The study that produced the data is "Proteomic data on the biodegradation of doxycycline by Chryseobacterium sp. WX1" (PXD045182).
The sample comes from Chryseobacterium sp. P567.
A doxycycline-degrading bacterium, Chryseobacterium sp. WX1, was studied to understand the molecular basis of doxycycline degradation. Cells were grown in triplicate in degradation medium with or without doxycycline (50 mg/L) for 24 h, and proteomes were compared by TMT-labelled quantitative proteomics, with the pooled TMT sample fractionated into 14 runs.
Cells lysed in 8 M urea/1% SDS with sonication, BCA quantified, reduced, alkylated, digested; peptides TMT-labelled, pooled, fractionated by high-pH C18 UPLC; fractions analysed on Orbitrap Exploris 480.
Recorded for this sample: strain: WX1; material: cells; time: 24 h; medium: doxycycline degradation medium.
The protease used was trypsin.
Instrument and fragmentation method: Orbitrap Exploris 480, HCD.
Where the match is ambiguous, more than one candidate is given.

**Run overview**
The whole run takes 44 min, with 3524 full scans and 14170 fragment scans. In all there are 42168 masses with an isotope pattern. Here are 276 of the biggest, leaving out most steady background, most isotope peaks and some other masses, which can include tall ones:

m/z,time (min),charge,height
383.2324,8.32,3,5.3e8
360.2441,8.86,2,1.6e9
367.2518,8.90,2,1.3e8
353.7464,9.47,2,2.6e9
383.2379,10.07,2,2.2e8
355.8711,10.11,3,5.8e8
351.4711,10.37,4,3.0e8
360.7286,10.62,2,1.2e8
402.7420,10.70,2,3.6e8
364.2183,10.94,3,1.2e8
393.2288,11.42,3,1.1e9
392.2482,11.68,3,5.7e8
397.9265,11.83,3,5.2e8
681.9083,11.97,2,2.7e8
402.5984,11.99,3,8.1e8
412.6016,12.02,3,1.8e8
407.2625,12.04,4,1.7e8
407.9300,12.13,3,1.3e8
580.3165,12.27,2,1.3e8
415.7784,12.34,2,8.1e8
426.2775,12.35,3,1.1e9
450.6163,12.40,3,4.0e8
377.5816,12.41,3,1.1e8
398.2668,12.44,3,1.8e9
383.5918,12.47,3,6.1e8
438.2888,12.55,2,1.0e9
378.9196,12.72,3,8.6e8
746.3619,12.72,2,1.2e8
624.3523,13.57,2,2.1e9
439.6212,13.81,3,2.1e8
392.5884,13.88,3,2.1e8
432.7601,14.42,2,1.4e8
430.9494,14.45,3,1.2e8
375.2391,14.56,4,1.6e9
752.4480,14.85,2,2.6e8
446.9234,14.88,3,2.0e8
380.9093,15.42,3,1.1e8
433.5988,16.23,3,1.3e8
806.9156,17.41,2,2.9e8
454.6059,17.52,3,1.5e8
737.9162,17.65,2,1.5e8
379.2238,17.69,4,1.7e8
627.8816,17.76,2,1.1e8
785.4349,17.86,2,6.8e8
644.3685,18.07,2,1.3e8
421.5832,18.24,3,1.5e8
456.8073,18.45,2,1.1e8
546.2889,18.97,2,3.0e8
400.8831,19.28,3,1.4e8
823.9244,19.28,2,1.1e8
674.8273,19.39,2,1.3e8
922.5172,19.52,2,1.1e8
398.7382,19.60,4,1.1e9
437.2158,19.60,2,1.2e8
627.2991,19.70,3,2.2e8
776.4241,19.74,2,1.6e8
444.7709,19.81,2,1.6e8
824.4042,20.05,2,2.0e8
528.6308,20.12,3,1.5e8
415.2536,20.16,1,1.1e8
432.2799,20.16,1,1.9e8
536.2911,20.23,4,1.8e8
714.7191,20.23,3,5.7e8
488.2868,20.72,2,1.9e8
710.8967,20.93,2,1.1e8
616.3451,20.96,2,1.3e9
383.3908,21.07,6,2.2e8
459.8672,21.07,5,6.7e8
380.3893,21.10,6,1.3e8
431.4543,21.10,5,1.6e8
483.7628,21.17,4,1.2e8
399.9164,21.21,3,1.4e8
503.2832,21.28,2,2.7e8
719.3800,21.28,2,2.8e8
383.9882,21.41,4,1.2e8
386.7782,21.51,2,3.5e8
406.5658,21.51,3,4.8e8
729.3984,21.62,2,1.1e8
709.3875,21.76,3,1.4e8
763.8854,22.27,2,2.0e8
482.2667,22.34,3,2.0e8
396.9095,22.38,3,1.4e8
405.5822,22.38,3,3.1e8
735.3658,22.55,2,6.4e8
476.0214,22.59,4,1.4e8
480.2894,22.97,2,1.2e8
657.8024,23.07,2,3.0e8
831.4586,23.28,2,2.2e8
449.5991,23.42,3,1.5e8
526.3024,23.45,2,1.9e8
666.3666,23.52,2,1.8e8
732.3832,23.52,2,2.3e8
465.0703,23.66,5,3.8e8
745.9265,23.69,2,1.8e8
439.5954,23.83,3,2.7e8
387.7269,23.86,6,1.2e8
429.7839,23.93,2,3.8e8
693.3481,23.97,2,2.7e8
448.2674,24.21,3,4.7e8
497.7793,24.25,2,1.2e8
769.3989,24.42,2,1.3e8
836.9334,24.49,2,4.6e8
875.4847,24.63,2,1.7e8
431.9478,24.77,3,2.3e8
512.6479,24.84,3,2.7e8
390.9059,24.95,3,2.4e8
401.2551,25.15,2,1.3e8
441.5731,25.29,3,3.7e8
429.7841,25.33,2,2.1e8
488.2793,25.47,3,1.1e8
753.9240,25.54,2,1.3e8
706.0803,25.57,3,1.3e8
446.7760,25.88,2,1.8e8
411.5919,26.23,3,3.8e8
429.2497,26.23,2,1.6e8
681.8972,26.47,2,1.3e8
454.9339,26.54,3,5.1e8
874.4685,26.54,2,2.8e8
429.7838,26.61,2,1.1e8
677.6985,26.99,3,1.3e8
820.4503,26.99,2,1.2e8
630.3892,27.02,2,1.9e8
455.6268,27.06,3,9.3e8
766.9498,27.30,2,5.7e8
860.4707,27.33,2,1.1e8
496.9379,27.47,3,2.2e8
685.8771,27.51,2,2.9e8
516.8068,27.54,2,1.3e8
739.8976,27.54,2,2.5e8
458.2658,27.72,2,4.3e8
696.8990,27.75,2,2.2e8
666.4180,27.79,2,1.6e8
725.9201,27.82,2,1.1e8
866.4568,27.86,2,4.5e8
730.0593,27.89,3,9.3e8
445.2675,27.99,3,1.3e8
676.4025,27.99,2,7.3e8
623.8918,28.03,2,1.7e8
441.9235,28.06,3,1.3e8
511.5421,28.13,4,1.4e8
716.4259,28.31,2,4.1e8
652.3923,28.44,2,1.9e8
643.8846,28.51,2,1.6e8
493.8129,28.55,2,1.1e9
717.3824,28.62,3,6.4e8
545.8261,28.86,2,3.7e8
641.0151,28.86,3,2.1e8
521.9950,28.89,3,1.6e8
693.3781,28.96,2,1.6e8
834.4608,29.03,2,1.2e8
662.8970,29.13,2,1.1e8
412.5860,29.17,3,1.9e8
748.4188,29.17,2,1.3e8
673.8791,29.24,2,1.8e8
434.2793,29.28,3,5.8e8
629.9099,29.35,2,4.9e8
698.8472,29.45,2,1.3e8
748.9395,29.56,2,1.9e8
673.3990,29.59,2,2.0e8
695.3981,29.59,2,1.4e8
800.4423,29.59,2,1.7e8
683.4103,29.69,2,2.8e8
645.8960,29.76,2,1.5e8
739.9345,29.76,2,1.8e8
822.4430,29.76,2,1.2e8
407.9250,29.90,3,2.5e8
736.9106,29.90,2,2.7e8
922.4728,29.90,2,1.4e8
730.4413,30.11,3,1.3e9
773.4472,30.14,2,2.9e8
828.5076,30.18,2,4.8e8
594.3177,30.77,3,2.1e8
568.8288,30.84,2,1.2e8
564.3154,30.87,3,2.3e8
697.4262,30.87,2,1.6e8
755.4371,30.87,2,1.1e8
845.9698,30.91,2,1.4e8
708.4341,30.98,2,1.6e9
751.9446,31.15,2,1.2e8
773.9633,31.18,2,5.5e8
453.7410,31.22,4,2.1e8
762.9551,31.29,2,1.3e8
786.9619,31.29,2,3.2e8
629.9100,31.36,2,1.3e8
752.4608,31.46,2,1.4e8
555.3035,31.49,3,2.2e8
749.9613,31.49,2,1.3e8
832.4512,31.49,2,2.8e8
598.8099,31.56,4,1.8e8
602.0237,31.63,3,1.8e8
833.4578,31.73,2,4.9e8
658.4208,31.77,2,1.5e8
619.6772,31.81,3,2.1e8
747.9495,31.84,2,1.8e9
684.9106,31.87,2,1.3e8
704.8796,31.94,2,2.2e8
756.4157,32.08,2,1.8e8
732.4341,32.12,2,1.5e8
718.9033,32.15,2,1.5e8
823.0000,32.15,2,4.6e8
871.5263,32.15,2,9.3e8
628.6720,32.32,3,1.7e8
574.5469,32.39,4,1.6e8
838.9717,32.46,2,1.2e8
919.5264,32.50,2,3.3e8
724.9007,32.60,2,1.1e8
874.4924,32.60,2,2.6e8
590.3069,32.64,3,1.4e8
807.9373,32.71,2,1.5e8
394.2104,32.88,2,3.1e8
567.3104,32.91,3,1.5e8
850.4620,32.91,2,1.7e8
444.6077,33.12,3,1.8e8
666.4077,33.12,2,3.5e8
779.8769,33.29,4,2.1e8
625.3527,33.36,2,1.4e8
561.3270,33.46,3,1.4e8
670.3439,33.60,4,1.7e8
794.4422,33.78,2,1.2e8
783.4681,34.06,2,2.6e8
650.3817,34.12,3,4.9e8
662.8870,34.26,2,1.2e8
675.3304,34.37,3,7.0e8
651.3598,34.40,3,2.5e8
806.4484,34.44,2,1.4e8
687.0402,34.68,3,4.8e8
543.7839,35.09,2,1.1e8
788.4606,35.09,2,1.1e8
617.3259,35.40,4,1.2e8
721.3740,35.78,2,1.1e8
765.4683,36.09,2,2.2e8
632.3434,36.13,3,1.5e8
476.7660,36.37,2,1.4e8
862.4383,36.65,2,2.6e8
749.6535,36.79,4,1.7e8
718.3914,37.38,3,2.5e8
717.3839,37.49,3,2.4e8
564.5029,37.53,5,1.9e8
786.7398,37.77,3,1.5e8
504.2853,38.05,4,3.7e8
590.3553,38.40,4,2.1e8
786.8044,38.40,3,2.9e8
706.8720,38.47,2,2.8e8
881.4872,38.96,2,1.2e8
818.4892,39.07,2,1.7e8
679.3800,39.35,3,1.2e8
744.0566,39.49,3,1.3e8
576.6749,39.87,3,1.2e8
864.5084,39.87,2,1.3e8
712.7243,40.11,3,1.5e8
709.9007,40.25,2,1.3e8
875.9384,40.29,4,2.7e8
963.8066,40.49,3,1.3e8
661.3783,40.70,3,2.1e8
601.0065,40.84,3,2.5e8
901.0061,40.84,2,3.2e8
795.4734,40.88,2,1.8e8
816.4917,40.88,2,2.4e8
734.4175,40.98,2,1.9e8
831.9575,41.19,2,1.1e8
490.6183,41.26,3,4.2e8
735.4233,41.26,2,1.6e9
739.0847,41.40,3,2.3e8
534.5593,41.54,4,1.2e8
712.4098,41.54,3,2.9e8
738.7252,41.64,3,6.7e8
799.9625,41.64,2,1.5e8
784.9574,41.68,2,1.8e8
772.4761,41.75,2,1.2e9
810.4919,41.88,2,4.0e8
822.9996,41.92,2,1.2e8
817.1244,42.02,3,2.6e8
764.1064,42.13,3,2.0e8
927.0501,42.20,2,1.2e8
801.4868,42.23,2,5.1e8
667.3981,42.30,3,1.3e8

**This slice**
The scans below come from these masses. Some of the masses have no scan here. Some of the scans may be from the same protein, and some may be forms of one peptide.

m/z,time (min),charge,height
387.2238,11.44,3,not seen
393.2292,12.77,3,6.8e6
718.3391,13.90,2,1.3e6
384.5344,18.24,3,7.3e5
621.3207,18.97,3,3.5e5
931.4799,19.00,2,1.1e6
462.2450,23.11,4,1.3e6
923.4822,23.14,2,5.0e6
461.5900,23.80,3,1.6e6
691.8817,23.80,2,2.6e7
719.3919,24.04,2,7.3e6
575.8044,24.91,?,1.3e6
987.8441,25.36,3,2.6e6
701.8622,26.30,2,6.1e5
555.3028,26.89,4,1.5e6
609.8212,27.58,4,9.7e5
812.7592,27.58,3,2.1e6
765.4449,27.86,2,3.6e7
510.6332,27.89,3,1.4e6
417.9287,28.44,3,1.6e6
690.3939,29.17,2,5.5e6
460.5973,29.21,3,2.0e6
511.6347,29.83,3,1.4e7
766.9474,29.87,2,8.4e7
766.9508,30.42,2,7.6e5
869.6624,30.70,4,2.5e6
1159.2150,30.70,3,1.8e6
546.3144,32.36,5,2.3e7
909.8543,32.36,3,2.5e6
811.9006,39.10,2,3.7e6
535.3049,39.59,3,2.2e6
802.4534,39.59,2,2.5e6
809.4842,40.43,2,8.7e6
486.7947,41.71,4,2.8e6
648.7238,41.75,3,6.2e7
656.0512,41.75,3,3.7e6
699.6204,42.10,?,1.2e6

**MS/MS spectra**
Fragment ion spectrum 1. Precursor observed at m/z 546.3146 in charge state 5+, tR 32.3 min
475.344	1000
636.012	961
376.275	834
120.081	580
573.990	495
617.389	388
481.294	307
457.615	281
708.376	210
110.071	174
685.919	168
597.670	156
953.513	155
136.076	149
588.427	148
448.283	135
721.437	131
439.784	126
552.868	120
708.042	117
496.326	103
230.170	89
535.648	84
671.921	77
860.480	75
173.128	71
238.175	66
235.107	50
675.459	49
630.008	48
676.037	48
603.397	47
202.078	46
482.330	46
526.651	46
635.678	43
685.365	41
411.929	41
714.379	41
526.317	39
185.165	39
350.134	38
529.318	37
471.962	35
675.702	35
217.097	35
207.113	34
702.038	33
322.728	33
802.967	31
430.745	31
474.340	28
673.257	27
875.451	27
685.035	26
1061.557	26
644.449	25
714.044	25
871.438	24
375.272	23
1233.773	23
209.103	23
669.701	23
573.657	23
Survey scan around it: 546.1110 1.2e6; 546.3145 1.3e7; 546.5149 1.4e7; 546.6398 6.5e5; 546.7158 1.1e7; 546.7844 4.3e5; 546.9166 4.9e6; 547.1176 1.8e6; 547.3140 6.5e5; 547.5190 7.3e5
Fragment ions:
y1 +K[+229.1629]	376.275
y2 +V	475.344
y2^2	238.175
y3 +I	588.427
y4 +S	675.459
b2 +[+229.1629]-GK[+229.1629]	644.449
b2^2	322.728
b4^2 +PH	439.784
b5^2 +I	496.326
b6^2 +L	552.868
b7 +E	1233.773
b7^2	617.389
b7^3	411.929
b8^2 +H	685.919
b8^3	457.615
b9^2 +A	721.437
b9^3	481.294
b10^2 +Y	802.967
b10^3	535.648
b11^2 +D	860.480
b11^3	573.990
b12^3 +A	597.670
b13^2 +D	953.513
b13^3	636.012
b14^3 +F	685.035
b15^3 +S	714.044
b15-H2O^2	1061.557
AY-CO internal	207.113
HA internal	209.103
AY internal	235.107
AYD internal	350.134
immonium H	110.071
immonium F	120.081
immonium Y	136.076
cleaved tag	230.170
b14^3 isotope	685.365
b15^3 isotope	714.379
Potential peptides: {"[+229.1629]-GK[+229.1629]PHILEHAYDADFSIVK[+229.1629]": "99%"}

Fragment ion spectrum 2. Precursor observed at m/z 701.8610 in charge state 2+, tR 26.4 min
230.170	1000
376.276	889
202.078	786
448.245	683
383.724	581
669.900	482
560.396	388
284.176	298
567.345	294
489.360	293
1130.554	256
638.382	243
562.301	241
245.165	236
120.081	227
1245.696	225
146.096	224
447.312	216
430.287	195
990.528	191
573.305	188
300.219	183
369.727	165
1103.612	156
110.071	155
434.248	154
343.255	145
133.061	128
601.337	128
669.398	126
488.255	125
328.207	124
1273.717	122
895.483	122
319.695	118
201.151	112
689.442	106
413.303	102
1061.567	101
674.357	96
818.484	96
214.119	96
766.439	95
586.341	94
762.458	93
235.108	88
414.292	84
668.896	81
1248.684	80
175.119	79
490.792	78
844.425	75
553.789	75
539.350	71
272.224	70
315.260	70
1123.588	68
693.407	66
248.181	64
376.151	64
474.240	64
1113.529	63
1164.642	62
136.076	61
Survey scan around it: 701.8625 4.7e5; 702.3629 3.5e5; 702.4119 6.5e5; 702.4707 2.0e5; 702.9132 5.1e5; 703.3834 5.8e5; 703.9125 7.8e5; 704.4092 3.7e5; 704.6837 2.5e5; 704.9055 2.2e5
Fragment ions:
y1 +N	133.061
b2 +[+229.1629]-SL	430.287
b3 +H	567.345
b4 +A	638.382
b5 +Q	766.439
b5^2	383.724
b6 +E	895.483
b6^2	448.245
b8 +ID	1123.588
b8^2	562.301
b8-NH3^2	553.789
a3	539.350
immonium H	110.071
immonium F	120.081
cleaved tag	230.170
Potential peptides: {"[+229.1629]-SLHAQEIDFN": "99%"}

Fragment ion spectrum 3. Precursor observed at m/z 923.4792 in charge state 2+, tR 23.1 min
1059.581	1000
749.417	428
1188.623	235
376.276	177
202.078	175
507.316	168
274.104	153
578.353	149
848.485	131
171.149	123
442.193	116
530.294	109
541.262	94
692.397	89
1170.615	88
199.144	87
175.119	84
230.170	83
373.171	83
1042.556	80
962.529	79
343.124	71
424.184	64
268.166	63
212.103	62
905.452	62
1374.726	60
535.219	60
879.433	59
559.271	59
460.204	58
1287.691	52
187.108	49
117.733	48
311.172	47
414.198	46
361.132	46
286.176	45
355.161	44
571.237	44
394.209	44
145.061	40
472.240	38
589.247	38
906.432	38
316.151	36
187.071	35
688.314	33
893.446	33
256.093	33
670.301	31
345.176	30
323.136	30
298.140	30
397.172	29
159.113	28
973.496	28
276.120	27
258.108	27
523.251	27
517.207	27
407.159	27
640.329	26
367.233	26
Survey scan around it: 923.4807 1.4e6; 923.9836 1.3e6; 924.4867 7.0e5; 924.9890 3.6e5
Fragment ions:
y1 +K[+229.1629]	376.276
y2 +M	507.316
y3 +A	578.353
y4 +N	692.397
y5 +G	749.417
y6 +V	848.485
y7 +N	962.529
y8 +P	1059.581
y8^2	530.294
y9 +E	1188.623
y10 +V	1287.691
y11 +S	1374.726
b2 +VV	199.144
b3 +S	286.176
b5 +GE	472.240
b6 +S	559.271
y8-NH3	1042.556
y9-H2O	1170.615
b3-H2O	268.166
b6-H2O	541.262
b7-H2O	640.329
a2	171.149
SG internal	145.061
VS-CO internal	159.113
GE internal	187.071
VS internal	187.108
PN internal	212.103
SGE-H2O internal	256.093
SGE internal	274.104
ESV-H2O internal	298.140
PNV internal	311.172
ESV internal	316.151
SGES internal	361.132
VSGE internal	373.171
cleaved tag	230.170
Potential peptides: {"VVSGESVEPNVGNAMK[+229.1629]": "99%"}

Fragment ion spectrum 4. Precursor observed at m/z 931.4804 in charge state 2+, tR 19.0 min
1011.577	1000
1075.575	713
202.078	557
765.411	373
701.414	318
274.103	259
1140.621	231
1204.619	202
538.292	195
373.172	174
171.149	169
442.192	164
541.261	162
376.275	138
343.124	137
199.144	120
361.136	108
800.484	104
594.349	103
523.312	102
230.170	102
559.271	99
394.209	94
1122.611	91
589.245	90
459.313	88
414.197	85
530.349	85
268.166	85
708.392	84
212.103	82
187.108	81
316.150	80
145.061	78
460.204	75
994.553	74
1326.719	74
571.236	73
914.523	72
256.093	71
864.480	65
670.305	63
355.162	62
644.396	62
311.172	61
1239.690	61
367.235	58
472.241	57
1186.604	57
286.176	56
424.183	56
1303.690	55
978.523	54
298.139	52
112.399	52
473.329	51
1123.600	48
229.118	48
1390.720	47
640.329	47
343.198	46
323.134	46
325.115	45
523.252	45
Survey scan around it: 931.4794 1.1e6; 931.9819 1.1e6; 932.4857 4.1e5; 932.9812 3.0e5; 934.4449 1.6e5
Against scan 3, this peptide measures about 16.00 Da heavier. The peaks in common include scan 3's b2, b3, b5, b6 and y1. Shifted by that mass: scan 3's y2 to 523.312, y3 to 594.349, y4 to 708.392, y5 to 765.411, y6 to 864.480.
Fragment ions:
y1 +K[+229.1629]	376.275
y2 +M[+15.9949]	523.312
y3 +A	594.349
y4 +N	708.392
y5 +G	765.411
y6 +V	864.480
y7 +N	978.523
y8 +P	1075.575
y8^2	538.292
y9 +E	1204.619
y10 +V	1303.690
y11 +S	1390.720
b2 +VV	199.144
b3 +S	286.176
b4 +G	343.198
b5 +E	472.241
b6 +S	559.271
y2-CH4SO	459.313
y3-CH4SO	530.349
y4-CH4SO	644.396
y5-CH4SO	701.414
y6-CH4SO	800.484
y7-CH4SO	914.523
y8-CH4SO	1011.577
y9-CH4SO	1140.621
y9-H2O	1186.604
y10-CH4SO	1239.690
y11-CH4SO	1326.719
b3-H2O	268.166
b6-H2O	541.261
b7-H2O	640.329
a2	171.149
SGE-H2O internal	256.093
SGE internal	274.103
ESV-H2O internal	298.139
PNV internal	311.172
ESV internal	316.150
SGES internal	361.136
VSGE internal	373.172
cleaved tag	230.170
Potential peptides: {"VVSGESVEPNVGNAM[+15.9949]K[+229.1629]": "99%"}

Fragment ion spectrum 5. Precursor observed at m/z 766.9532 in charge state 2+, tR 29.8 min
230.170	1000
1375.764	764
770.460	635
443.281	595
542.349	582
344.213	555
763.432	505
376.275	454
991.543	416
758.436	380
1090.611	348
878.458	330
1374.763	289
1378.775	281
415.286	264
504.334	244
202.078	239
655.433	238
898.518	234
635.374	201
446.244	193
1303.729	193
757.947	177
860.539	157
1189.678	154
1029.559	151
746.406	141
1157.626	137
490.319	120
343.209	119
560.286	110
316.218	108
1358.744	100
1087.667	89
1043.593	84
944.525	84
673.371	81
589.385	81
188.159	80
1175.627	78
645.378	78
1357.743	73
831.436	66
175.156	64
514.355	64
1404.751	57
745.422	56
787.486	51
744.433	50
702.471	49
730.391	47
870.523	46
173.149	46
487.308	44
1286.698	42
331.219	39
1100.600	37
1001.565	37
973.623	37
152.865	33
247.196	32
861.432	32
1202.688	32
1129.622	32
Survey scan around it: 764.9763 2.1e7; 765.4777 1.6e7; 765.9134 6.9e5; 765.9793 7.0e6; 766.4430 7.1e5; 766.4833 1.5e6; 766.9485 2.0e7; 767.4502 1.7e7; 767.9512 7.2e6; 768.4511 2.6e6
Fragment ions:
y1 +K[+229.1629]	376.275
y2 +Q	504.334
y3 +M	635.374
y4 +Q	763.432
y5 +D	878.458
y6 +L	991.543
y7 +V	1090.611
y8 +V	1189.678
b1 +[+229.1629]-N	344.213
b2 +V	443.281
b3 +V	542.349
b4 +L	655.433
b5 +D	770.460
b6 +Q	898.518
b7 +M	1029.559
b8 +Q	1157.626
y2-NH3	487.308
y4-H2O	745.422
y4-NH3	746.406
y5-NH3	861.432
a1	316.218
a2	415.286
a3	514.355
a6	870.523
a7	1001.565
a8	1129.622
p-H2O^2	757.947
p-NH3^2	758.436
cleaved tag	230.170
Potential peptides: {"[+229.1629]-NVVLDQMQK[+229.1629]": "90%"}

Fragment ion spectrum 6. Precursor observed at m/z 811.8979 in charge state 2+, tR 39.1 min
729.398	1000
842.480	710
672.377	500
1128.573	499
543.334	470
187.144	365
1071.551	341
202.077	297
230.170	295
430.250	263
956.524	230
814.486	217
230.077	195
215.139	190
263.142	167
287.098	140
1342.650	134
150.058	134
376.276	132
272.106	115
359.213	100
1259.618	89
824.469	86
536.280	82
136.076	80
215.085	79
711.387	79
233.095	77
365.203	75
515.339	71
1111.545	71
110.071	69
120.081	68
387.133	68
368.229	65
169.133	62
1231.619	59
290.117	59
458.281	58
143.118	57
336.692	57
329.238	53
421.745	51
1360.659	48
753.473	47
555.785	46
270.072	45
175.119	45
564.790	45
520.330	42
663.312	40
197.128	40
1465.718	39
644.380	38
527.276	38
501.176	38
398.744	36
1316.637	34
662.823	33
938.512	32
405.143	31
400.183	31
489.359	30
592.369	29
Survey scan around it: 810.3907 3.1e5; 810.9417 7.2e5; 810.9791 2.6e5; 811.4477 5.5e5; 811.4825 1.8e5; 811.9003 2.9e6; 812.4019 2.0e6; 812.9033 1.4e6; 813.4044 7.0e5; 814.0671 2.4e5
Fragment ions:
y1 +M	150.058
y2 +L	263.142
b1 +[+229.1629]-E	359.213
b2 +A	430.250
b3 +I	543.334
b4 +E	672.377
b5 +G	729.398
b6 +I	842.480
b7 +N	956.524
b8 +D	1071.551
b9 +G	1128.573
b10 +M	1259.618
b11 +T	1360.659
b5-H2O	711.387
b6-H2O	824.469
b7-H2O	938.512
b9-NH3	1111.545
b11-H2O	1342.650
a3	515.339
a4	644.380
a6	814.486
a10	1231.619
TL-CO internal	187.144
TL-H2O internal	197.128
MT-H2O internal	215.085
TL internal	215.139
ND internal	230.077
MT internal	233.095
GMT-H2O internal	272.106
NDG internal	287.098
GMT internal	290.117
GIND internal	400.183
DGMT internal	405.143
cleaved tag	230.170
Potential peptides: {"[+229.1629]-EAIEGINDGMTLM": "99%"}

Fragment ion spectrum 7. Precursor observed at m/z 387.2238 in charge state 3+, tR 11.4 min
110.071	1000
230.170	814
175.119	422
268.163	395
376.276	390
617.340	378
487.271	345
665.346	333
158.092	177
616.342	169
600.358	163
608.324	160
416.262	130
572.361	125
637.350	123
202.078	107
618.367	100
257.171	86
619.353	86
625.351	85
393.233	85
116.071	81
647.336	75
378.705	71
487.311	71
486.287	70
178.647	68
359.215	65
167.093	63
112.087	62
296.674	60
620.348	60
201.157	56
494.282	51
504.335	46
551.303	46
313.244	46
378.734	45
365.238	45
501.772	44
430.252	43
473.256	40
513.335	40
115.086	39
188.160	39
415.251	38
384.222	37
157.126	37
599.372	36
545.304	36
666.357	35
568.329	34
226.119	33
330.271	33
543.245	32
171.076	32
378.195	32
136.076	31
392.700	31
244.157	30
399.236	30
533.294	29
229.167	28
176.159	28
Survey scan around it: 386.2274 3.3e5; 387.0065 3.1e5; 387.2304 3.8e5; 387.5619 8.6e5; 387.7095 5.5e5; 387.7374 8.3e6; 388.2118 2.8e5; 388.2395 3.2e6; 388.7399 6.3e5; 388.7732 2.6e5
Fragment ions: nothing assigned
Potential peptides: no reliable match

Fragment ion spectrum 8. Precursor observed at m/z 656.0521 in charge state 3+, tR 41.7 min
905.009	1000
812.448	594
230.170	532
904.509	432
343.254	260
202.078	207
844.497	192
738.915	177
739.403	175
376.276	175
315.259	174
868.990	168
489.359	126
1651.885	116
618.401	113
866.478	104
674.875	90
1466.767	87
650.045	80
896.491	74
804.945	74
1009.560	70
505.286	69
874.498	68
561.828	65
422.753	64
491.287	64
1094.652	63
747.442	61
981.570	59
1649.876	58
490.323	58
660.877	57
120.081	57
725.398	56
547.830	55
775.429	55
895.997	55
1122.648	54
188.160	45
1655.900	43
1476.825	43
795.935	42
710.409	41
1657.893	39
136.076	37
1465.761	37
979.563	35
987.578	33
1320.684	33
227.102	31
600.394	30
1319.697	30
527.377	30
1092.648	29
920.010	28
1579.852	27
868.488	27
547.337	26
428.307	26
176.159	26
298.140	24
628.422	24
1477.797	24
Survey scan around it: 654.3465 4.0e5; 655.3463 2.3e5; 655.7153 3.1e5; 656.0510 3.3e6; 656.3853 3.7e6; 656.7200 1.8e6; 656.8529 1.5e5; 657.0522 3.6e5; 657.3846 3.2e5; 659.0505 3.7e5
Fragment ions: nothing assigned
Potential peptides: no peptide assigned

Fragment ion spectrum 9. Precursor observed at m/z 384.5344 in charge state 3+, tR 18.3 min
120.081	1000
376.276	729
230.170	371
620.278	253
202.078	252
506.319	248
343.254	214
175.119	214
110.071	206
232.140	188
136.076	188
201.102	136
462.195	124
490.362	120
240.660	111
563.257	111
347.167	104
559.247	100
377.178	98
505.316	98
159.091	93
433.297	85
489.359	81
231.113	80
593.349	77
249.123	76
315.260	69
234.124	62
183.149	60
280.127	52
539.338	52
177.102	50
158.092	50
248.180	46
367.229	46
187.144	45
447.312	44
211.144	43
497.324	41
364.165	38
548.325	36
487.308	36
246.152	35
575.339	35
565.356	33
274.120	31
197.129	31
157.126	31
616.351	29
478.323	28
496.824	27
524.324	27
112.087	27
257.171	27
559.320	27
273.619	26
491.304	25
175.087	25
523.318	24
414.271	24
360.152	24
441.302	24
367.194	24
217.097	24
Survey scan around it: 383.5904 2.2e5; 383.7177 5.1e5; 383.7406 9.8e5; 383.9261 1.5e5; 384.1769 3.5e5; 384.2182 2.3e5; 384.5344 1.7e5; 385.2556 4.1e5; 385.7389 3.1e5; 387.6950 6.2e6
Fragment ions:
y1 +R	175.119
y2 +G	232.140
y3 +D	347.167
y4 +D	462.195
y5 +P	559.247
y5^2	280.127
b1 +[+229.1629]-I	343.254
b2 +Y	506.319
b3 +S	593.349
y1-NH3	158.092
b3-H2O	575.339
a1	315.260
a2	478.323
a3	565.356
immonium R-NH3	112.087
immonium Y	136.076
cleaved tag	230.170
Potential peptides: {"[+229.1629]-IYSPDDGR": "99%"}

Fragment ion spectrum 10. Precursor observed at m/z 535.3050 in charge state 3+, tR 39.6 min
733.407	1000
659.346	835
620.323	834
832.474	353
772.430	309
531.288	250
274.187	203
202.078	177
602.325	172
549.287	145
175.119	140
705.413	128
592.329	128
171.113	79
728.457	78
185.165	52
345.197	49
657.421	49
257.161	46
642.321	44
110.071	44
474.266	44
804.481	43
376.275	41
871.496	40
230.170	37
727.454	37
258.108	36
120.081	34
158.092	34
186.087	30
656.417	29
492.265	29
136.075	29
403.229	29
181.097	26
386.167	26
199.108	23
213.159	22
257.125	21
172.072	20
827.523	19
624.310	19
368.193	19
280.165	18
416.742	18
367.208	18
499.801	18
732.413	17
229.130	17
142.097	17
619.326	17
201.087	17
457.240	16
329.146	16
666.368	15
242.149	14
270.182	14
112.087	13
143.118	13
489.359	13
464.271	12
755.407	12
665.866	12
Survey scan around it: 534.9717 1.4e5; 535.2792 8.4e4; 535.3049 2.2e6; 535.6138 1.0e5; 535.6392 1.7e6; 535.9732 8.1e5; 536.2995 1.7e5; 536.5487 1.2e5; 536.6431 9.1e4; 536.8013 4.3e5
Fragment ions:
y1 +R	175.119
y2 +V	274.187
y3 +E	403.229
y4 +A	474.266
y5 +G	531.288
y6 +A	602.325
y7 +G	659.346
y8 +L	772.430
y9 +V	871.496
b1 +[+229.1629]-D	345.197
b2 +F	492.265
b3 +G	549.287
b4 +A	620.323
b5 +L	733.407
b6 +V	832.474
y1-NH3	158.092
y2-NH3	257.161
y4-NH3	457.240
y7-NH3	642.321
y8-NH3	755.407
a2	464.271
a4	592.329
a5	705.413
a6	804.481
LG-CO internal	143.118
LG internal	171.113
LV-CO internal	185.165
GAG internal	186.087
AE internal	201.087
LV internal	213.159
GAL internal	242.149
GAGA internal	257.125
GAE internal	258.108
VLG internal	270.182
AGAE internal	329.146
immonium R-NH3	112.087
immonium F	120.081
cleaved tag	230.170
Potential peptides: {"[+229.1629]-DFGALVLGAGAEVR": "99%"}

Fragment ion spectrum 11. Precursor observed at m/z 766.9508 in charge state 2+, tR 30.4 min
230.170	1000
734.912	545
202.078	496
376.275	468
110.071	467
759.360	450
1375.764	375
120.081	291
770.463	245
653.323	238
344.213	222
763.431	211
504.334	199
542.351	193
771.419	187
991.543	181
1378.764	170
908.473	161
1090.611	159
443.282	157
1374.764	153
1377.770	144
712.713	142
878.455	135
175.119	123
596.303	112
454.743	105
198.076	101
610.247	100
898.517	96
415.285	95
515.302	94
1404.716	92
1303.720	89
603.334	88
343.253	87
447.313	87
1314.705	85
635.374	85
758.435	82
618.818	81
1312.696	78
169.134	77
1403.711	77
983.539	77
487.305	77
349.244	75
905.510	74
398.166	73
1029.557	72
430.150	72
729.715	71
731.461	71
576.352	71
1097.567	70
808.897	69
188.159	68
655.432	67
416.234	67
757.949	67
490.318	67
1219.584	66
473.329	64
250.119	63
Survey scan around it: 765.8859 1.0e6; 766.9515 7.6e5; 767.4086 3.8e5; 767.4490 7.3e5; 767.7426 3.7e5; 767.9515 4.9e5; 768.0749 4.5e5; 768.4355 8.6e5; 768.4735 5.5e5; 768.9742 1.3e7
Same precursor as scan 5. Recurring here: scan 5's b7, y1, y2, y3, y4, y5, y6 and y7.
Fragment ions:
y1 +K[+229.1629]	376.275
y2 +Q	504.334
y3 +M	635.374
y4 +Q	763.431
y5 +D	878.455
y6 +L	991.543
y7 +V	1090.611
b1 +[+229.1629]-N	344.213
b2 +V	443.282
b3 +V	542.351
b4 +L	655.432
b5 +D	770.463
b6 +Q	898.517
b7 +M	1029.557
y2-NH3	487.305
a2	415.285
p-NH3^2	758.435
cleaved tag	230.170
Potential peptides: {"[+229.1629]-NVVLDQMQK[+229.1629]": "99%"}

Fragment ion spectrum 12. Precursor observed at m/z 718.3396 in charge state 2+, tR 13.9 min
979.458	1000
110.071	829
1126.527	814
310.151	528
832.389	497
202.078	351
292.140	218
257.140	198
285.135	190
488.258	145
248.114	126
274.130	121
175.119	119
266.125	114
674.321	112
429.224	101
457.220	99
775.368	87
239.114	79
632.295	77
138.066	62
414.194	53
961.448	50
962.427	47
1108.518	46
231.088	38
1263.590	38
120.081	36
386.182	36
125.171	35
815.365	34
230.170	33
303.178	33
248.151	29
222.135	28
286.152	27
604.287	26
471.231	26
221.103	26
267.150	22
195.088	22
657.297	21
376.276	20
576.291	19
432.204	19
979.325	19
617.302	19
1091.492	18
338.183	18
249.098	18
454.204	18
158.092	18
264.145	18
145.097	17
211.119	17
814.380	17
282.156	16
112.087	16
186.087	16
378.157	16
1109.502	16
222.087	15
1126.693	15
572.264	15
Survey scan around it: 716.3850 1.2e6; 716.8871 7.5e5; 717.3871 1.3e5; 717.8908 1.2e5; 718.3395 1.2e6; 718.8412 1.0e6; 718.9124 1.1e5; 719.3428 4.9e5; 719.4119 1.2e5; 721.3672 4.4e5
Fragment ions:
y1 +R	175.119
y3 +GA	303.178
y5 +GQ	488.258
y6 +E	617.302
y7 +G	674.321
y8 +T	775.368
y9 +G	832.389
y10 +F	979.458
y11 +F	1126.527
y12 +H	1263.590
y12^2	632.295
b3 +ATH	310.151
b4 +F	457.220
b5 +F	604.287
y1-NH3	158.092
y3-NH3	286.152
y5-NH3	471.231
y7-NH3	657.297
y9-H2O	814.380
y9-NH3	815.365
y10-H2O	961.448
y10-NH3	962.427
y11-H2O	1108.518
y11-NH3	1109.502
b3-H2O	292.140
a2	145.097
a3	282.156
a4	429.224
a5	576.291
GQ internal	186.087
TH-CO internal	211.119
TH-H2O internal	221.103
TH internal	239.114
HF-CO internal	257.140
HF internal	285.135
THF internal	386.182
HFF internal	432.204
immonium H	110.071
immonium R-NH3	112.087
immonium F	120.081
Potential peptides: {"ATHFFGTGEGQGAR": "99%"}

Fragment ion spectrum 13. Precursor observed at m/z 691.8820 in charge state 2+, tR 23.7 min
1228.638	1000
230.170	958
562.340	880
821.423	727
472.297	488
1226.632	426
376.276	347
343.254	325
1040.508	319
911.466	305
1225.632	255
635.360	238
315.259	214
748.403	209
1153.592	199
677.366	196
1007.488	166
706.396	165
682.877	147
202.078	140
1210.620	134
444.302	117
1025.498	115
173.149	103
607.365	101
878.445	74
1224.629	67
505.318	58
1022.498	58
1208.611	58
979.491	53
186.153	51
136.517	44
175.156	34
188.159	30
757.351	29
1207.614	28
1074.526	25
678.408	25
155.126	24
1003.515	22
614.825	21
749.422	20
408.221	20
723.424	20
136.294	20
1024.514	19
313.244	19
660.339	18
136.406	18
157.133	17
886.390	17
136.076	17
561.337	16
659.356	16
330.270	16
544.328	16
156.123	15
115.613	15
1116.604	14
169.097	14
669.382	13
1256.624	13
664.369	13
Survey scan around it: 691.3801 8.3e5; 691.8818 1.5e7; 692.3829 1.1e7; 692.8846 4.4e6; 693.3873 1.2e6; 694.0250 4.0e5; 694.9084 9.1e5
Fragment ions:
y1 +K[+229.1629]	376.276
y2 +E	505.318
y3 +G	562.340
y4 +D	677.366
y5 +A	748.403
y6 +Y	911.466
y7 +E	1040.508
b1 +[+229.1629]-L	343.254
b2 +E	472.297
b3 +Y	635.360
b4 +A	706.396
b5 +D	821.423
b6 +G	878.445
b7 +E	1007.488
y3-H2O	544.328
y4-H2O	659.356
y4-NH3	660.339
y7-H2O	1022.498
a1	315.259
a2	444.302
a3	607.365
a7	979.491
p-H2O^2	682.877
immonium Y	136.076
cleaved tag	230.170
Potential peptides: {"[+229.1629]-LEYADGEK[+229.1629]": "99%"}

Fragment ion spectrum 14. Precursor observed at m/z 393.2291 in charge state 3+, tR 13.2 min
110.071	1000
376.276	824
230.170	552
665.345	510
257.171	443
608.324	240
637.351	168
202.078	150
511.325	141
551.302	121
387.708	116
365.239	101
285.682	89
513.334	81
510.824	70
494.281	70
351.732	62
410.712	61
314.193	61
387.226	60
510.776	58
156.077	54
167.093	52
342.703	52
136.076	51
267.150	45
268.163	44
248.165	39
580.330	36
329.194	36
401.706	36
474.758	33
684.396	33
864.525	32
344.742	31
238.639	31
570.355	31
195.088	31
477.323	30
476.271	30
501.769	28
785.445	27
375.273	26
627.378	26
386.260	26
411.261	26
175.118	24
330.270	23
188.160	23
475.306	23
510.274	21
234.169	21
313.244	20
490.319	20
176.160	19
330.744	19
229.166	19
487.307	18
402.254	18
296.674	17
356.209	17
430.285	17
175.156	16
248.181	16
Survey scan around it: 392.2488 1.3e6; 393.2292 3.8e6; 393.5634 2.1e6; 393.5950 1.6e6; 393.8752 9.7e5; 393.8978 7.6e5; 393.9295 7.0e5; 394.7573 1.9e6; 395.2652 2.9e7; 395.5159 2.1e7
Fragment ions:
y1 +K[+229.1629]	376.276
y2 +H	513.334
y2^2	257.171
y3 +G	570.355
y3^2	285.682
y4 +G	627.378
y4^2	314.193
y5 +G	684.396
y5^2	342.703
y6 +T	785.445
b2 +[+229.1629]-YT	494.281
b3 +G	551.302
b4 +G	608.324
b5 +G	665.345
b6^2 +H	401.706
b2-H2O	476.271
a1	365.239
a4	580.330
a5	637.351
p-H2O^3	387.226
GH-CO internal	167.093
GH internal	195.088
immonium H	110.071
immonium Y	136.076
cleaved tag	230.170
Potential peptides: {"[+229.1629]-YTGGGHK[+229.1629]": "98%"}

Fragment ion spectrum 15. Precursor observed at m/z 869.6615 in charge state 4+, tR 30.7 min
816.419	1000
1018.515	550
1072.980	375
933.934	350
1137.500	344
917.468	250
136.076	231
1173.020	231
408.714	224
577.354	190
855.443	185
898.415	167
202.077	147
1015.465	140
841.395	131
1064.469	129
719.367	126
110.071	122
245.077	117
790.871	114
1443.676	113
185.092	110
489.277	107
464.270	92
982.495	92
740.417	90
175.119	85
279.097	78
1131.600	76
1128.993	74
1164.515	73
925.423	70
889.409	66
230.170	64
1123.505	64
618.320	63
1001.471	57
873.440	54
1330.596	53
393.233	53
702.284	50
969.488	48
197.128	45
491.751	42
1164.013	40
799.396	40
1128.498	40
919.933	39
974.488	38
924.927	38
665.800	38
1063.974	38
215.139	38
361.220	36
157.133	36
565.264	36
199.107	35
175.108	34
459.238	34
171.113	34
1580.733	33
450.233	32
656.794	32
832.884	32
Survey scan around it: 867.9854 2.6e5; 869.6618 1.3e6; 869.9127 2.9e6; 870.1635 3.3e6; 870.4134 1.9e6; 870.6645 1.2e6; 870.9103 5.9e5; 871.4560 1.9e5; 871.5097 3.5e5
Fragment ions:
y1 +R	175.119
y3 +SV	361.220
y4 +Q	489.277
y5 +E	618.320
y6 +T	719.367
y7 +P	816.419
y7^2	408.714
y8 +T	917.468
y8^2	459.238
y9 +T	1018.515
y10 +I	1131.600
b1 +[+229.1629]-Y	393.233
b2 +A	464.270
b3 +I	577.354
b4 +Y	740.417
b5 +D	855.443
b6 +N	969.488
b9 +C[+57.0215]NS	1330.596
b10 +L	1443.676
b11 +H	1580.733
b11^2	790.871
b12^2 +T	841.395
b13^2 +N	898.415
b14^2 +A	933.934
b15^2 +Y	1015.465
b16^2 +D	1072.980
b17^2 +E	1137.500
b18^2 +A	1173.020
y7-NH3	799.396
y8-H2O^2	450.233
b12-NH3^2	832.884
b13-H2O^2	889.409
b14-H2O^2	924.927
b14-NH3^2	925.423
b16-H2O^2	1063.974
b16-NH3^2	1064.469
b17-H2O^2	1128.498
b17-NH3^2	1128.993
b18-H2O^2	1164.013
b18-NH3^2	1164.515
TP-CO internal	171.113
IT-H2O internal	197.128
TP internal	199.107
IT internal	215.139
DE internal	245.077
YD internal	279.097
immonium H	110.071
immonium Y	136.076
cleaved tag	230.170
Potential peptides: {"[+229.1629]-YAIYDNC[+57.0215]NSLHTNAYDEAITTPTEQSVR": "99%"}

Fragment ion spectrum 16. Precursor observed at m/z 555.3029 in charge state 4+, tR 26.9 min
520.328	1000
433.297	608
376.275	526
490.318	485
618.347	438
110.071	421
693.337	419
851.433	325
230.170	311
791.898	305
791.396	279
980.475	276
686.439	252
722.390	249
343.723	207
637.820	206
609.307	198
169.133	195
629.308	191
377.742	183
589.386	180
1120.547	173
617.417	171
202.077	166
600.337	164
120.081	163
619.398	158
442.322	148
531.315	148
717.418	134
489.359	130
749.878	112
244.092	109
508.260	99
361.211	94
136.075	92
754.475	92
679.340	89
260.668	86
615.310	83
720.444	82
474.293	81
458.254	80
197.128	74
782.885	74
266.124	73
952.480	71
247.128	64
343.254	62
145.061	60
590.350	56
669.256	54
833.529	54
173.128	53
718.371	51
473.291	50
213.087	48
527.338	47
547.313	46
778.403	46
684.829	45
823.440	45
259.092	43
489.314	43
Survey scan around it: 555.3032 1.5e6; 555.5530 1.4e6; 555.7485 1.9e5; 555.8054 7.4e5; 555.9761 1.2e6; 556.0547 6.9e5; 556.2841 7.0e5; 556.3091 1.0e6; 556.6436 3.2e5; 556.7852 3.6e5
Fragment ions:
y1 +K[+229.1629]	376.275
y2 +G	433.297
y3 +S	520.328
y3^2	260.668
y4 +V	619.398
y5 +T	720.444
y6 +L	833.529
b1 +[+229.1629]-M	361.211
b2 +I	474.293
b3 +G	531.315
b4 +S	618.347
b5 +V	717.418
b9	1120.547
b10^2 +H	629.308
b11^2 +Q	693.337
b12^2 +L	749.878
b4-H2O	600.337
b11-NH3^2	684.829
b13-H2O^2	791.396
a4	590.350
GS internal	145.061
HQ internal	266.124
immonium H	110.071
cleaved tag	230.170
b13-H2O^2 isotope	791.898
Potential peptides: {"[+229.1629]-MIGSVSNSDHQLTVSGK[+229.1629]": "99%"}

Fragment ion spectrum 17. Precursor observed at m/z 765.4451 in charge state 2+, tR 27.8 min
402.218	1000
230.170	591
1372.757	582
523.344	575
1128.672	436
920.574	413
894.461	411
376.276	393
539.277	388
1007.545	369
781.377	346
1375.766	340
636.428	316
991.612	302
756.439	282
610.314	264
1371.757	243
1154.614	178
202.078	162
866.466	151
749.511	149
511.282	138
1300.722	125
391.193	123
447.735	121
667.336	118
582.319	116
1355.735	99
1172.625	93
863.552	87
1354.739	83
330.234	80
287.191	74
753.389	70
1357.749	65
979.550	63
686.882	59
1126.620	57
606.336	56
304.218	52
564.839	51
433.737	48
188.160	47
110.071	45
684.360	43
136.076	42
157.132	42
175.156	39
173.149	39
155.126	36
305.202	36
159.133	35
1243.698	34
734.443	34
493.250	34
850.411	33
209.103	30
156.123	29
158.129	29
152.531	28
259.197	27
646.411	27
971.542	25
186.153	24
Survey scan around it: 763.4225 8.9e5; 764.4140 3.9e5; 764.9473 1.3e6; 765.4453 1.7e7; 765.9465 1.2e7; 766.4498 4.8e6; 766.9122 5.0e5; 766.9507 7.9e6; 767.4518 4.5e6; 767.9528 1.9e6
Fragment ions:
y1 +K[+229.1629]	376.276
y2 +F	523.344
y3 +I	636.428
y4 +L	749.511
y5 +N	863.552
y6 +G	920.574
y7 +A	991.612
y8 +H	1128.672
y8^2	564.839
y9 +D	1243.698
b1 +[+229.1629]-G	287.191
b2 +D	402.218
b3 +H	539.277
b4 +A	610.314
b5 +G	667.336
b6 +N	781.377
b6^2	391.193
b7 +L	894.461
b7^2	447.735
b8 +I	1007.545
b9 +F	1154.614
a1	259.197
a3	511.282
a4	582.319
a7	866.466
a8	979.550
a9	1126.620
p-H2O^2	756.439
HA internal	209.103
immonium H	110.071
cleaved tag	230.170
Potential peptides: {"[+229.1629]-GDHAGNLIFK[+229.1629]": "99%"}

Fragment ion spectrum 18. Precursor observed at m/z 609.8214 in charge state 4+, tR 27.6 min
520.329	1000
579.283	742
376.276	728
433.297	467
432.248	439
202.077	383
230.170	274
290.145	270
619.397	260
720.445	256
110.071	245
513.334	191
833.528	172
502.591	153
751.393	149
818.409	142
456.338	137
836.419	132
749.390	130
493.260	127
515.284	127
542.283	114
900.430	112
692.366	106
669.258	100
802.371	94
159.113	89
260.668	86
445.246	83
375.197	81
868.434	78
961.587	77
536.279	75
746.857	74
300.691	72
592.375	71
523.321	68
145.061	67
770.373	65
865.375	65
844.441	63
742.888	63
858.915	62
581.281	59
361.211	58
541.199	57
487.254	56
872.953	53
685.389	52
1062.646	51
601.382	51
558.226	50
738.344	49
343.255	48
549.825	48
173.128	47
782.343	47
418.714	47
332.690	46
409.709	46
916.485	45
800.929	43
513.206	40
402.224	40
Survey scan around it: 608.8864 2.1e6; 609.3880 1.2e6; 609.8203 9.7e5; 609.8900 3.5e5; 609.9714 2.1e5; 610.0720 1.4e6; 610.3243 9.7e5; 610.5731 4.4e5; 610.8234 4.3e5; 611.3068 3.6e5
Compared with scan 16, the neutral mass is about 218.07 Da heavier. The peaks in common include scan 16's b1, y1, y2, y3, y3^2, y4, y5 and y6. Moved by the same mass, divided by the ion's charge: scan 16's b2 to 692.366 (b4 here), b3 to 749.390 (b5 here), b4 to 836.419 (b6 here), b10^2 to 738.344 (b12^2 here), b11^2 to 802.371 (b13^2 here).
Fragment ions:
y1 +K[+229.1629]	376.276
y2 +G	433.297
y3 +S	520.329
y3^2	260.668
y4 +V	619.397
y5 +T	720.445
y6 +L	833.528
y7 +Q	961.587
y8^2 +H	549.825
y12^2	751.393
y13^2 +V	800.929
y14^2 +S	844.441
y15^2 +G	872.953
b1 +[+229.1629]-M	361.211
b2 +A	432.248
b3 +M[+15.9949]	579.283
b4 +I	692.366
b5 +G	749.390
b6 +S	836.419
b12^2	738.344
b13^2 +Q	802.371
b14^2 +L	858.915
y4-H2O	601.382
b3-CH4SO	515.284
b5-CH4SO	685.389
b6-H2O	818.409
b15-H2O^2	900.430
GS internal	145.061
immonium H	110.071
cleaved tag	230.170
Potential peptides: {"[+229.1629]-MAM[+15.9949]IGSVSNSDHQLTVSGK[+229.1629]": "99%"}

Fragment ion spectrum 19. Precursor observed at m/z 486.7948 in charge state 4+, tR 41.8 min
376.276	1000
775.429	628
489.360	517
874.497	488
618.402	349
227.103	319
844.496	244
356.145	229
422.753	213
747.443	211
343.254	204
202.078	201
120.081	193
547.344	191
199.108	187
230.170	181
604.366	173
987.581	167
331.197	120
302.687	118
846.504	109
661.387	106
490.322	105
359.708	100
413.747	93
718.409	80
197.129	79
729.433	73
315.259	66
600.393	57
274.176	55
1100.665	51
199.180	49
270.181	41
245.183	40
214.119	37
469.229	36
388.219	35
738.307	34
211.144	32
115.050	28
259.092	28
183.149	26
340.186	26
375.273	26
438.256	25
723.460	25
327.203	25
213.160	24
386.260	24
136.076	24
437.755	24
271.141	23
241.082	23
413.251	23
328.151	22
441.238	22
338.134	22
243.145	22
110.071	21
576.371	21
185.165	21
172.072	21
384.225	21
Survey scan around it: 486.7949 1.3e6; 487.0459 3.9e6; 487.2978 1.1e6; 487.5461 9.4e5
Fragment ions:
y1 +K[+229.1629]	376.276
y2 +I	489.360
y2^2	245.183
y3 +E	618.402
y4 +E	747.443
y5 +P	844.496
y5^2	422.753
b1 +[+229.1629]-I	343.254
b2 +F	490.322
b3 +G	547.344
b4 +G	604.366
b5 +G	661.387
b6 +G	718.409
b7 +G	775.429
b8 +V	874.497
b9 +I	987.581
b10 +L	1100.665
y3-H2O	600.393
y4-H2O	729.433
y5-H2O^2	413.747
y8-H2O^2	576.371
a1	315.259
a8	846.504
GG internal	115.050
GGG internal	172.072
LP-CO internal	183.149
VI-CO internal	185.165
PE-CO internal	199.108
LP internal	211.144
VI internal	213.160
GGV internal	214.119
PE internal	227.103
EE-H2O internal	241.082
EE internal	259.092
GVI internal	270.181
GGGV internal	271.141
GGVI internal	327.203
PEE-H2O internal	338.134
LPE internal	340.186
PEE internal	356.145
LPEE internal	469.229
immonium F	120.081
cleaved tag	230.170
Potential peptides: {"[+229.1629]-IFGGGGGVILPEEIK[+229.1629]": "99%"}

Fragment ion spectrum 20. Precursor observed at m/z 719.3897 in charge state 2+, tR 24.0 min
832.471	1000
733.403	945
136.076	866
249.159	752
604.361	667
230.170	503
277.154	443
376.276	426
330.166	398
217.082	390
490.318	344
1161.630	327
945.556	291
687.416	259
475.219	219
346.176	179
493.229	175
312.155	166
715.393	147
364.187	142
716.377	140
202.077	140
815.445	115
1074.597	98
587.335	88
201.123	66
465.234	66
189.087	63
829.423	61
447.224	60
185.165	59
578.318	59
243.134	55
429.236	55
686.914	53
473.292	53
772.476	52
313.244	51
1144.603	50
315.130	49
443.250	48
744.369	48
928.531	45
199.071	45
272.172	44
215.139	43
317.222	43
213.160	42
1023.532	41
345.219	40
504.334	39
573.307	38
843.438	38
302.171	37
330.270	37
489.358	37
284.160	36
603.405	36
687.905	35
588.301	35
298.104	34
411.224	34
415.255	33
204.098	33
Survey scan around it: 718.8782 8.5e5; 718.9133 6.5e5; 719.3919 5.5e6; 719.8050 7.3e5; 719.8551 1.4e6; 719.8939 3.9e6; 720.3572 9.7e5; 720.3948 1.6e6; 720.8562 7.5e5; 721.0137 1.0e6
Fragment ions:
y1 +K[+229.1629]	376.276
y2 +N	490.318
y3 +N	604.361
y4 +E	733.403
y5 +V	832.471
y6 +I	945.556
y7 +E	1074.597
y8 +S	1161.630
b2 +YL	277.154
b3 +S	364.187
b4 +E	493.229
y2-NH3	473.292
y3-NH3	587.335
y4-H2O	715.393
y4-NH3	716.377
y5-NH3	815.445
y6-NH3	928.531
y8-NH3	1144.603
b3-H2O	346.176
b4-H2O	475.219
b5-H2O	588.301
a2	249.159
a4	465.234
IV-CO internal	185.165
SE-CO internal	189.087
SE-H2O internal	199.071
LS internal	201.123
IV internal	213.160
EI-CO internal	215.139
SE internal	217.082
EI internal	243.134
LSE-H2O internal	312.155
LSE internal	330.166
SEIV internal	429.236
LSEI internal	443.250
immonium Y	136.076
cleaved tag	230.170
Potential peptides: {"YLSEIVENNK[+229.1629]": "99%"}

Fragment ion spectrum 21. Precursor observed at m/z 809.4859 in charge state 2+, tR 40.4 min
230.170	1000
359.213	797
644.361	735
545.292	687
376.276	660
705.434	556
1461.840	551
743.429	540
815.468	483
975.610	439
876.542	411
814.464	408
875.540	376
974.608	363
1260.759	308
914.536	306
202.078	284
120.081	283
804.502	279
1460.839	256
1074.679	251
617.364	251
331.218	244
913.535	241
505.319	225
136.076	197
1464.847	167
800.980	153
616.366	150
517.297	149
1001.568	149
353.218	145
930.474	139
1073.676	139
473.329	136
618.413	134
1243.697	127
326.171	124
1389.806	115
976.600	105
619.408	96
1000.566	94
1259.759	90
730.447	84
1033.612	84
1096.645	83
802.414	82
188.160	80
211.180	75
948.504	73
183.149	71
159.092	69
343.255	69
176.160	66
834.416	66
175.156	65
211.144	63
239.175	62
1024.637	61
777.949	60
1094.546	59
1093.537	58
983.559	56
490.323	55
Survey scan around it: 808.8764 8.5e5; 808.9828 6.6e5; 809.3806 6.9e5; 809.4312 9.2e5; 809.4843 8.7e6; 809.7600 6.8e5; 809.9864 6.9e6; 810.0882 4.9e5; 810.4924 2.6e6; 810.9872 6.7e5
Fragment ions:
y1 +K[+229.1629]	376.276
y2 +E	505.319
y4 +SL	705.434
y5 +V	804.502
y6 +A	875.540
y7 +V	974.608
y8 +V	1073.676
y9 +W	1259.759
b1 +[+229.1629]-E	359.213
b2 +W	545.292
b3 +V	644.361
b4 +V	743.429
b5 +A	814.464
b6 +V	913.535
b7 +S	1000.566
a1	331.218
a2	517.297
a3	616.366
immonium W	159.092
cleaved tag	230.170
y6 isotope	876.542
y7 isotope	975.610
Potential peptides: {"[+229.1629]-EWVVAVSLEK[+229.1629]": "99%"}

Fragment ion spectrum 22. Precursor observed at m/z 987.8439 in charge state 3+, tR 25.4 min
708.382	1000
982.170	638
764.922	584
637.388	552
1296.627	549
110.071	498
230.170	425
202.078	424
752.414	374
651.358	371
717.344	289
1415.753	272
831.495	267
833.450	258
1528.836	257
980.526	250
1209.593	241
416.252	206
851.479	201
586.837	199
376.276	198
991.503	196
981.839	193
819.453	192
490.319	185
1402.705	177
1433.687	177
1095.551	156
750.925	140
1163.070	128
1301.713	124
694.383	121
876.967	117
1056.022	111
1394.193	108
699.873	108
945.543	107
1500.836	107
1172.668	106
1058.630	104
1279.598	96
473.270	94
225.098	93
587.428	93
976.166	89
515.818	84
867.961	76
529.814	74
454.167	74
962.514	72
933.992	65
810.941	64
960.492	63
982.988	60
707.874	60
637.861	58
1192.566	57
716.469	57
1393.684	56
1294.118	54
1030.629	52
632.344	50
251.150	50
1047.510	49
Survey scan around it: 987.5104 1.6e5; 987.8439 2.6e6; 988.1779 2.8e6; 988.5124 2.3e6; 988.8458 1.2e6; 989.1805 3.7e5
Fragment ions:
y1 +K[+229.1629]	376.276
y2 +N	490.319
y3 +F	637.388
y4 +D	752.414
y5 +V	851.479
y6 +E	980.526
y7 +D	1095.551
y8 +N	1209.593
y9 +S	1296.627
y10 +H	1433.687
y10^2	717.344
b1 +[+229.1629]-K[+229.1629]	587.428
b2 +E	716.469
b3 +D	831.495
b3^2	416.252
b4 +N	945.543
b4^2	473.270
b5 +I	1058.630
b5^2	529.814
b6 +N	1172.668
b6^2	586.837
b7 +E	1301.713
b7^2	651.358
b8 +N	1415.753
b8^2	708.382
b9 +L	1528.836
b9^2	764.922
b10^2 +H	833.450
b11^2 +S	876.967
b12^2 +N	933.992
b13^2 +D	991.503
b14^2 +E	1056.022
b16^2 +VD	1163.070
y6-H2O	962.514
y8-NH3	1192.566
y9-NH3	1279.598
b8-NH3^2	699.873
b11-H2O^2	867.961
b13-NH3^2	982.988
b14-NH3^2	1047.510
a5	1030.629
a9	1500.836
p-H2O^3	981.839
p-NH3^3	982.170
HS internal	225.098
LH internal	251.150
HSND internal	454.167
immonium H	110.071
cleaved tag	230.170
Potential peptides: {"[+229.1629]-K[+229.1629]EDNINENLHSNDEVDFNK[+229.1629]": "99%"}

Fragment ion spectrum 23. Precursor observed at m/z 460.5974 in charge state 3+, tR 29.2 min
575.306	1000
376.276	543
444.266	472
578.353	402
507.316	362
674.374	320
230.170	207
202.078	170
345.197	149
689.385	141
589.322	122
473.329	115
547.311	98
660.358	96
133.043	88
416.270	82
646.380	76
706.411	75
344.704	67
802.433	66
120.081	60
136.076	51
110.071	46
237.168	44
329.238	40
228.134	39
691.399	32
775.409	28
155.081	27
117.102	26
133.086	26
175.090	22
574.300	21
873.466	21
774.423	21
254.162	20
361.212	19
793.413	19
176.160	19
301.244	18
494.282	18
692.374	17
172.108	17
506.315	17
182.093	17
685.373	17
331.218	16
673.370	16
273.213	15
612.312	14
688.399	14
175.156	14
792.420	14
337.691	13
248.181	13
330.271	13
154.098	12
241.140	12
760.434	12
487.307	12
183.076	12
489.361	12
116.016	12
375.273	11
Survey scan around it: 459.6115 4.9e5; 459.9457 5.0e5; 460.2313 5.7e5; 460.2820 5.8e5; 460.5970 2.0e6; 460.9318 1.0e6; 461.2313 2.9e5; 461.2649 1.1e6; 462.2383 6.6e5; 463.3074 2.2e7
Fragment ions:
y1 +K[+229.1629]	376.276
y2 +M	507.316
y2^2	254.162
y3 +A	578.353
y4 +Q	706.411
b1 +[+229.1629]-D	345.197
b2 +V	444.266
b3 +M	575.306
b4 +V	674.374
b5 +Q	802.433
b6 +A	873.466
y4-H2O	688.399
y4-NH3	689.385
a2	416.270
a3	547.311
a4	646.380
VQ internal	228.134
cleaved tag	230.170
Potential peptides: {"[+229.1629]-DVMVQAMK[+229.1629]": "98%"}

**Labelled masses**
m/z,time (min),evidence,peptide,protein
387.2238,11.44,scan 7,not assigned,-
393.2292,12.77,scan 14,[+229.1629]-YTGGGHK[+229.1629],rplB
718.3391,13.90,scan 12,ATHFFGTGEGQGAR,Peptidoglycan glycosyltransferase (A0A411DRK9)
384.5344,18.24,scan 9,[+229.1629]-IYSPDDGR,icmF
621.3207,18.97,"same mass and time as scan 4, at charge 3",VVSGESVEPNVGNAM[+15.9949]K[+229.1629],rplB
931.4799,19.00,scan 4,VVSGESVEPNVGNAM[+15.9949]K[+229.1629],rplB
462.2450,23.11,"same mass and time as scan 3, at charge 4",VVSGESVEPNVGNAMK[+229.1629],rplB
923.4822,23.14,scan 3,VVSGESVEPNVGNAMK[+229.1629],rplB
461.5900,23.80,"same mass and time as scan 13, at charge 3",[+229.1629]-LEYADGEK[+229.1629],rplB
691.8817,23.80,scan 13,[+229.1629]-LEYADGEK[+229.1629],rplB
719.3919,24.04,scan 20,YLSEIVENNK[+229.1629],icmF
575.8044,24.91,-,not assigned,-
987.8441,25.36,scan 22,[+229.1629]-K[+229.1629]EDNINENLHSNDEVDFNK[+229.1629],Peptidoglycan glycosyltransferase (A0A411DRK9)
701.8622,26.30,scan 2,[+229.1629]-SLHAQEIDFN,icmF
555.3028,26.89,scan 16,[+229.1629]-MIGSVSNSDHQLTVSGK[+229.1629],rplB
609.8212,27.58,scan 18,[+229.1629]-MAM[+15.9949]IGSVSNSDHQLTVSGK[+229.1629],rplB
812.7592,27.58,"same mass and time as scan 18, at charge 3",[+229.1629]-MAM[+15.9949]IGSVSNSDHQLTVSGK[+229.1629],rplB
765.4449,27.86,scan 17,[+229.1629]-GDHAGNLIFK[+229.1629],CoA transferase subunit A (A0A411DLU1)
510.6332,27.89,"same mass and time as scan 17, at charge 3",[+229.1629]-GDHAGNLIFK[+229.1629],CoA transferase subunit A (A0A411DLU1)
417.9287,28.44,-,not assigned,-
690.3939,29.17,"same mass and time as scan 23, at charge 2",[+229.1629]-DVMVQAMK[+229.1629],Peptidoglycan glycosyltransferase (A0A411DRK9)
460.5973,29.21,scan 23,[+229.1629]-DVMVQAMK[+229.1629],Peptidoglycan glycosyltransferase (A0A411DRK9)
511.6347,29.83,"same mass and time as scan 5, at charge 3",[+229.1629]-NVVLDQMQK[+229.1629],Peptidoglycan glycosyltransferase (A0A411DRK9)
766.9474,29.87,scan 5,[+229.1629]-NVVLDQMQK[+229.1629],Peptidoglycan glycosyltransferase (A0A411DRK9)
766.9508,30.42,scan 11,[+229.1629]-NVVLDQMQK[+229.1629],Peptidoglycan glycosyltransferase (A0A411DRK9)
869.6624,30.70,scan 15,[+229.1629]-YAIYDNC[+57.0215]NSLHTNAYDEAITTPTEQSVR,icmF
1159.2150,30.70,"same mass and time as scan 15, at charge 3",[+229.1629]-YAIYDNC[+57.0215]NSLHTNAYDEAITTPTEQSVR,icmF
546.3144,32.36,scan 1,[+229.1629]-GK[+229.1629]PHILEHAYDADFSIVK[+229.1629],CoA transferase subunit A (A0A411DLU1)
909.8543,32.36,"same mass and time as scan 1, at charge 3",[+229.1629]-GK[+229.1629]PHILEHAYDADFSIVK[+229.1629],CoA transferase subunit A (A0A411DLU1)
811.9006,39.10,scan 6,[+229.1629]-EAIEGINDGMTLM,CoA transferase subunit A (A0A411DLU1)
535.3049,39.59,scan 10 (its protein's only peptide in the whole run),[+229.1629]-DFGALVLGAGAEVR,TonB-dependent receptor (A0AAD0YWA3) (rests on one peptide)
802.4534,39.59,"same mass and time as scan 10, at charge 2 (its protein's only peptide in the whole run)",[+229.1629]-DFGALVLGAGAEVR,TonB-dependent receptor (A0AAD0YWA3) (rests on one peptide)
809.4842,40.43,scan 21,[+229.1629]-EWVVAVSLEK[+229.1629],Peptidoglycan glycosyltransferase (A0A411DRK9)
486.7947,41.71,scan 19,[+229.1629]-IFGGGGGVILPEEIK[+229.1629],icmF
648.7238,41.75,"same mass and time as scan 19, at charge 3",[+229.1629]-IFGGGGGVILPEEIK[+229.1629],icmF
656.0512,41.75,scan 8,not assigned,-
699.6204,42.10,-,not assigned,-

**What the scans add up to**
- Scans 1, 6 and 17: 3 peptides of CoA transferase subunit A (EU348_08690, A0A411DLU1, Chryseobacterium indologenes). These scans cover residues 11-23, 139-156 and 160-169 of its 233 residues.
- Scans 2, 9, 15, 19 and 20: 5 peptides of Fused isobutyryl-CoA mutase (icmF, A0A1Z3W583, Chryseobacterium indologenes). These scans cover residues 96-110, 120-127, 432-441, 892-901 and 911-938 of its 1115 residues.
- Scans 3, 4, 13, 14, 16 and 18: 5 peptides of Large ribosomal subunit protein uL2 (rplB, A0A1N7MVM2, Chryseobacterium gambrini). These scans cover residues 53-59, 94-101, 116-131 and 189-207 of its 273 residues.
- Scans 5, 11, 12, 21, 22 and 23: 5 peptides of Peptidoglycan glycosyltransferase (EU348_18195, A0A411DRK9, Chryseobacterium indologenes). These scans cover residues 171-180, 251-259, 375-382, 685-698 and 774-792 of its 792 residues.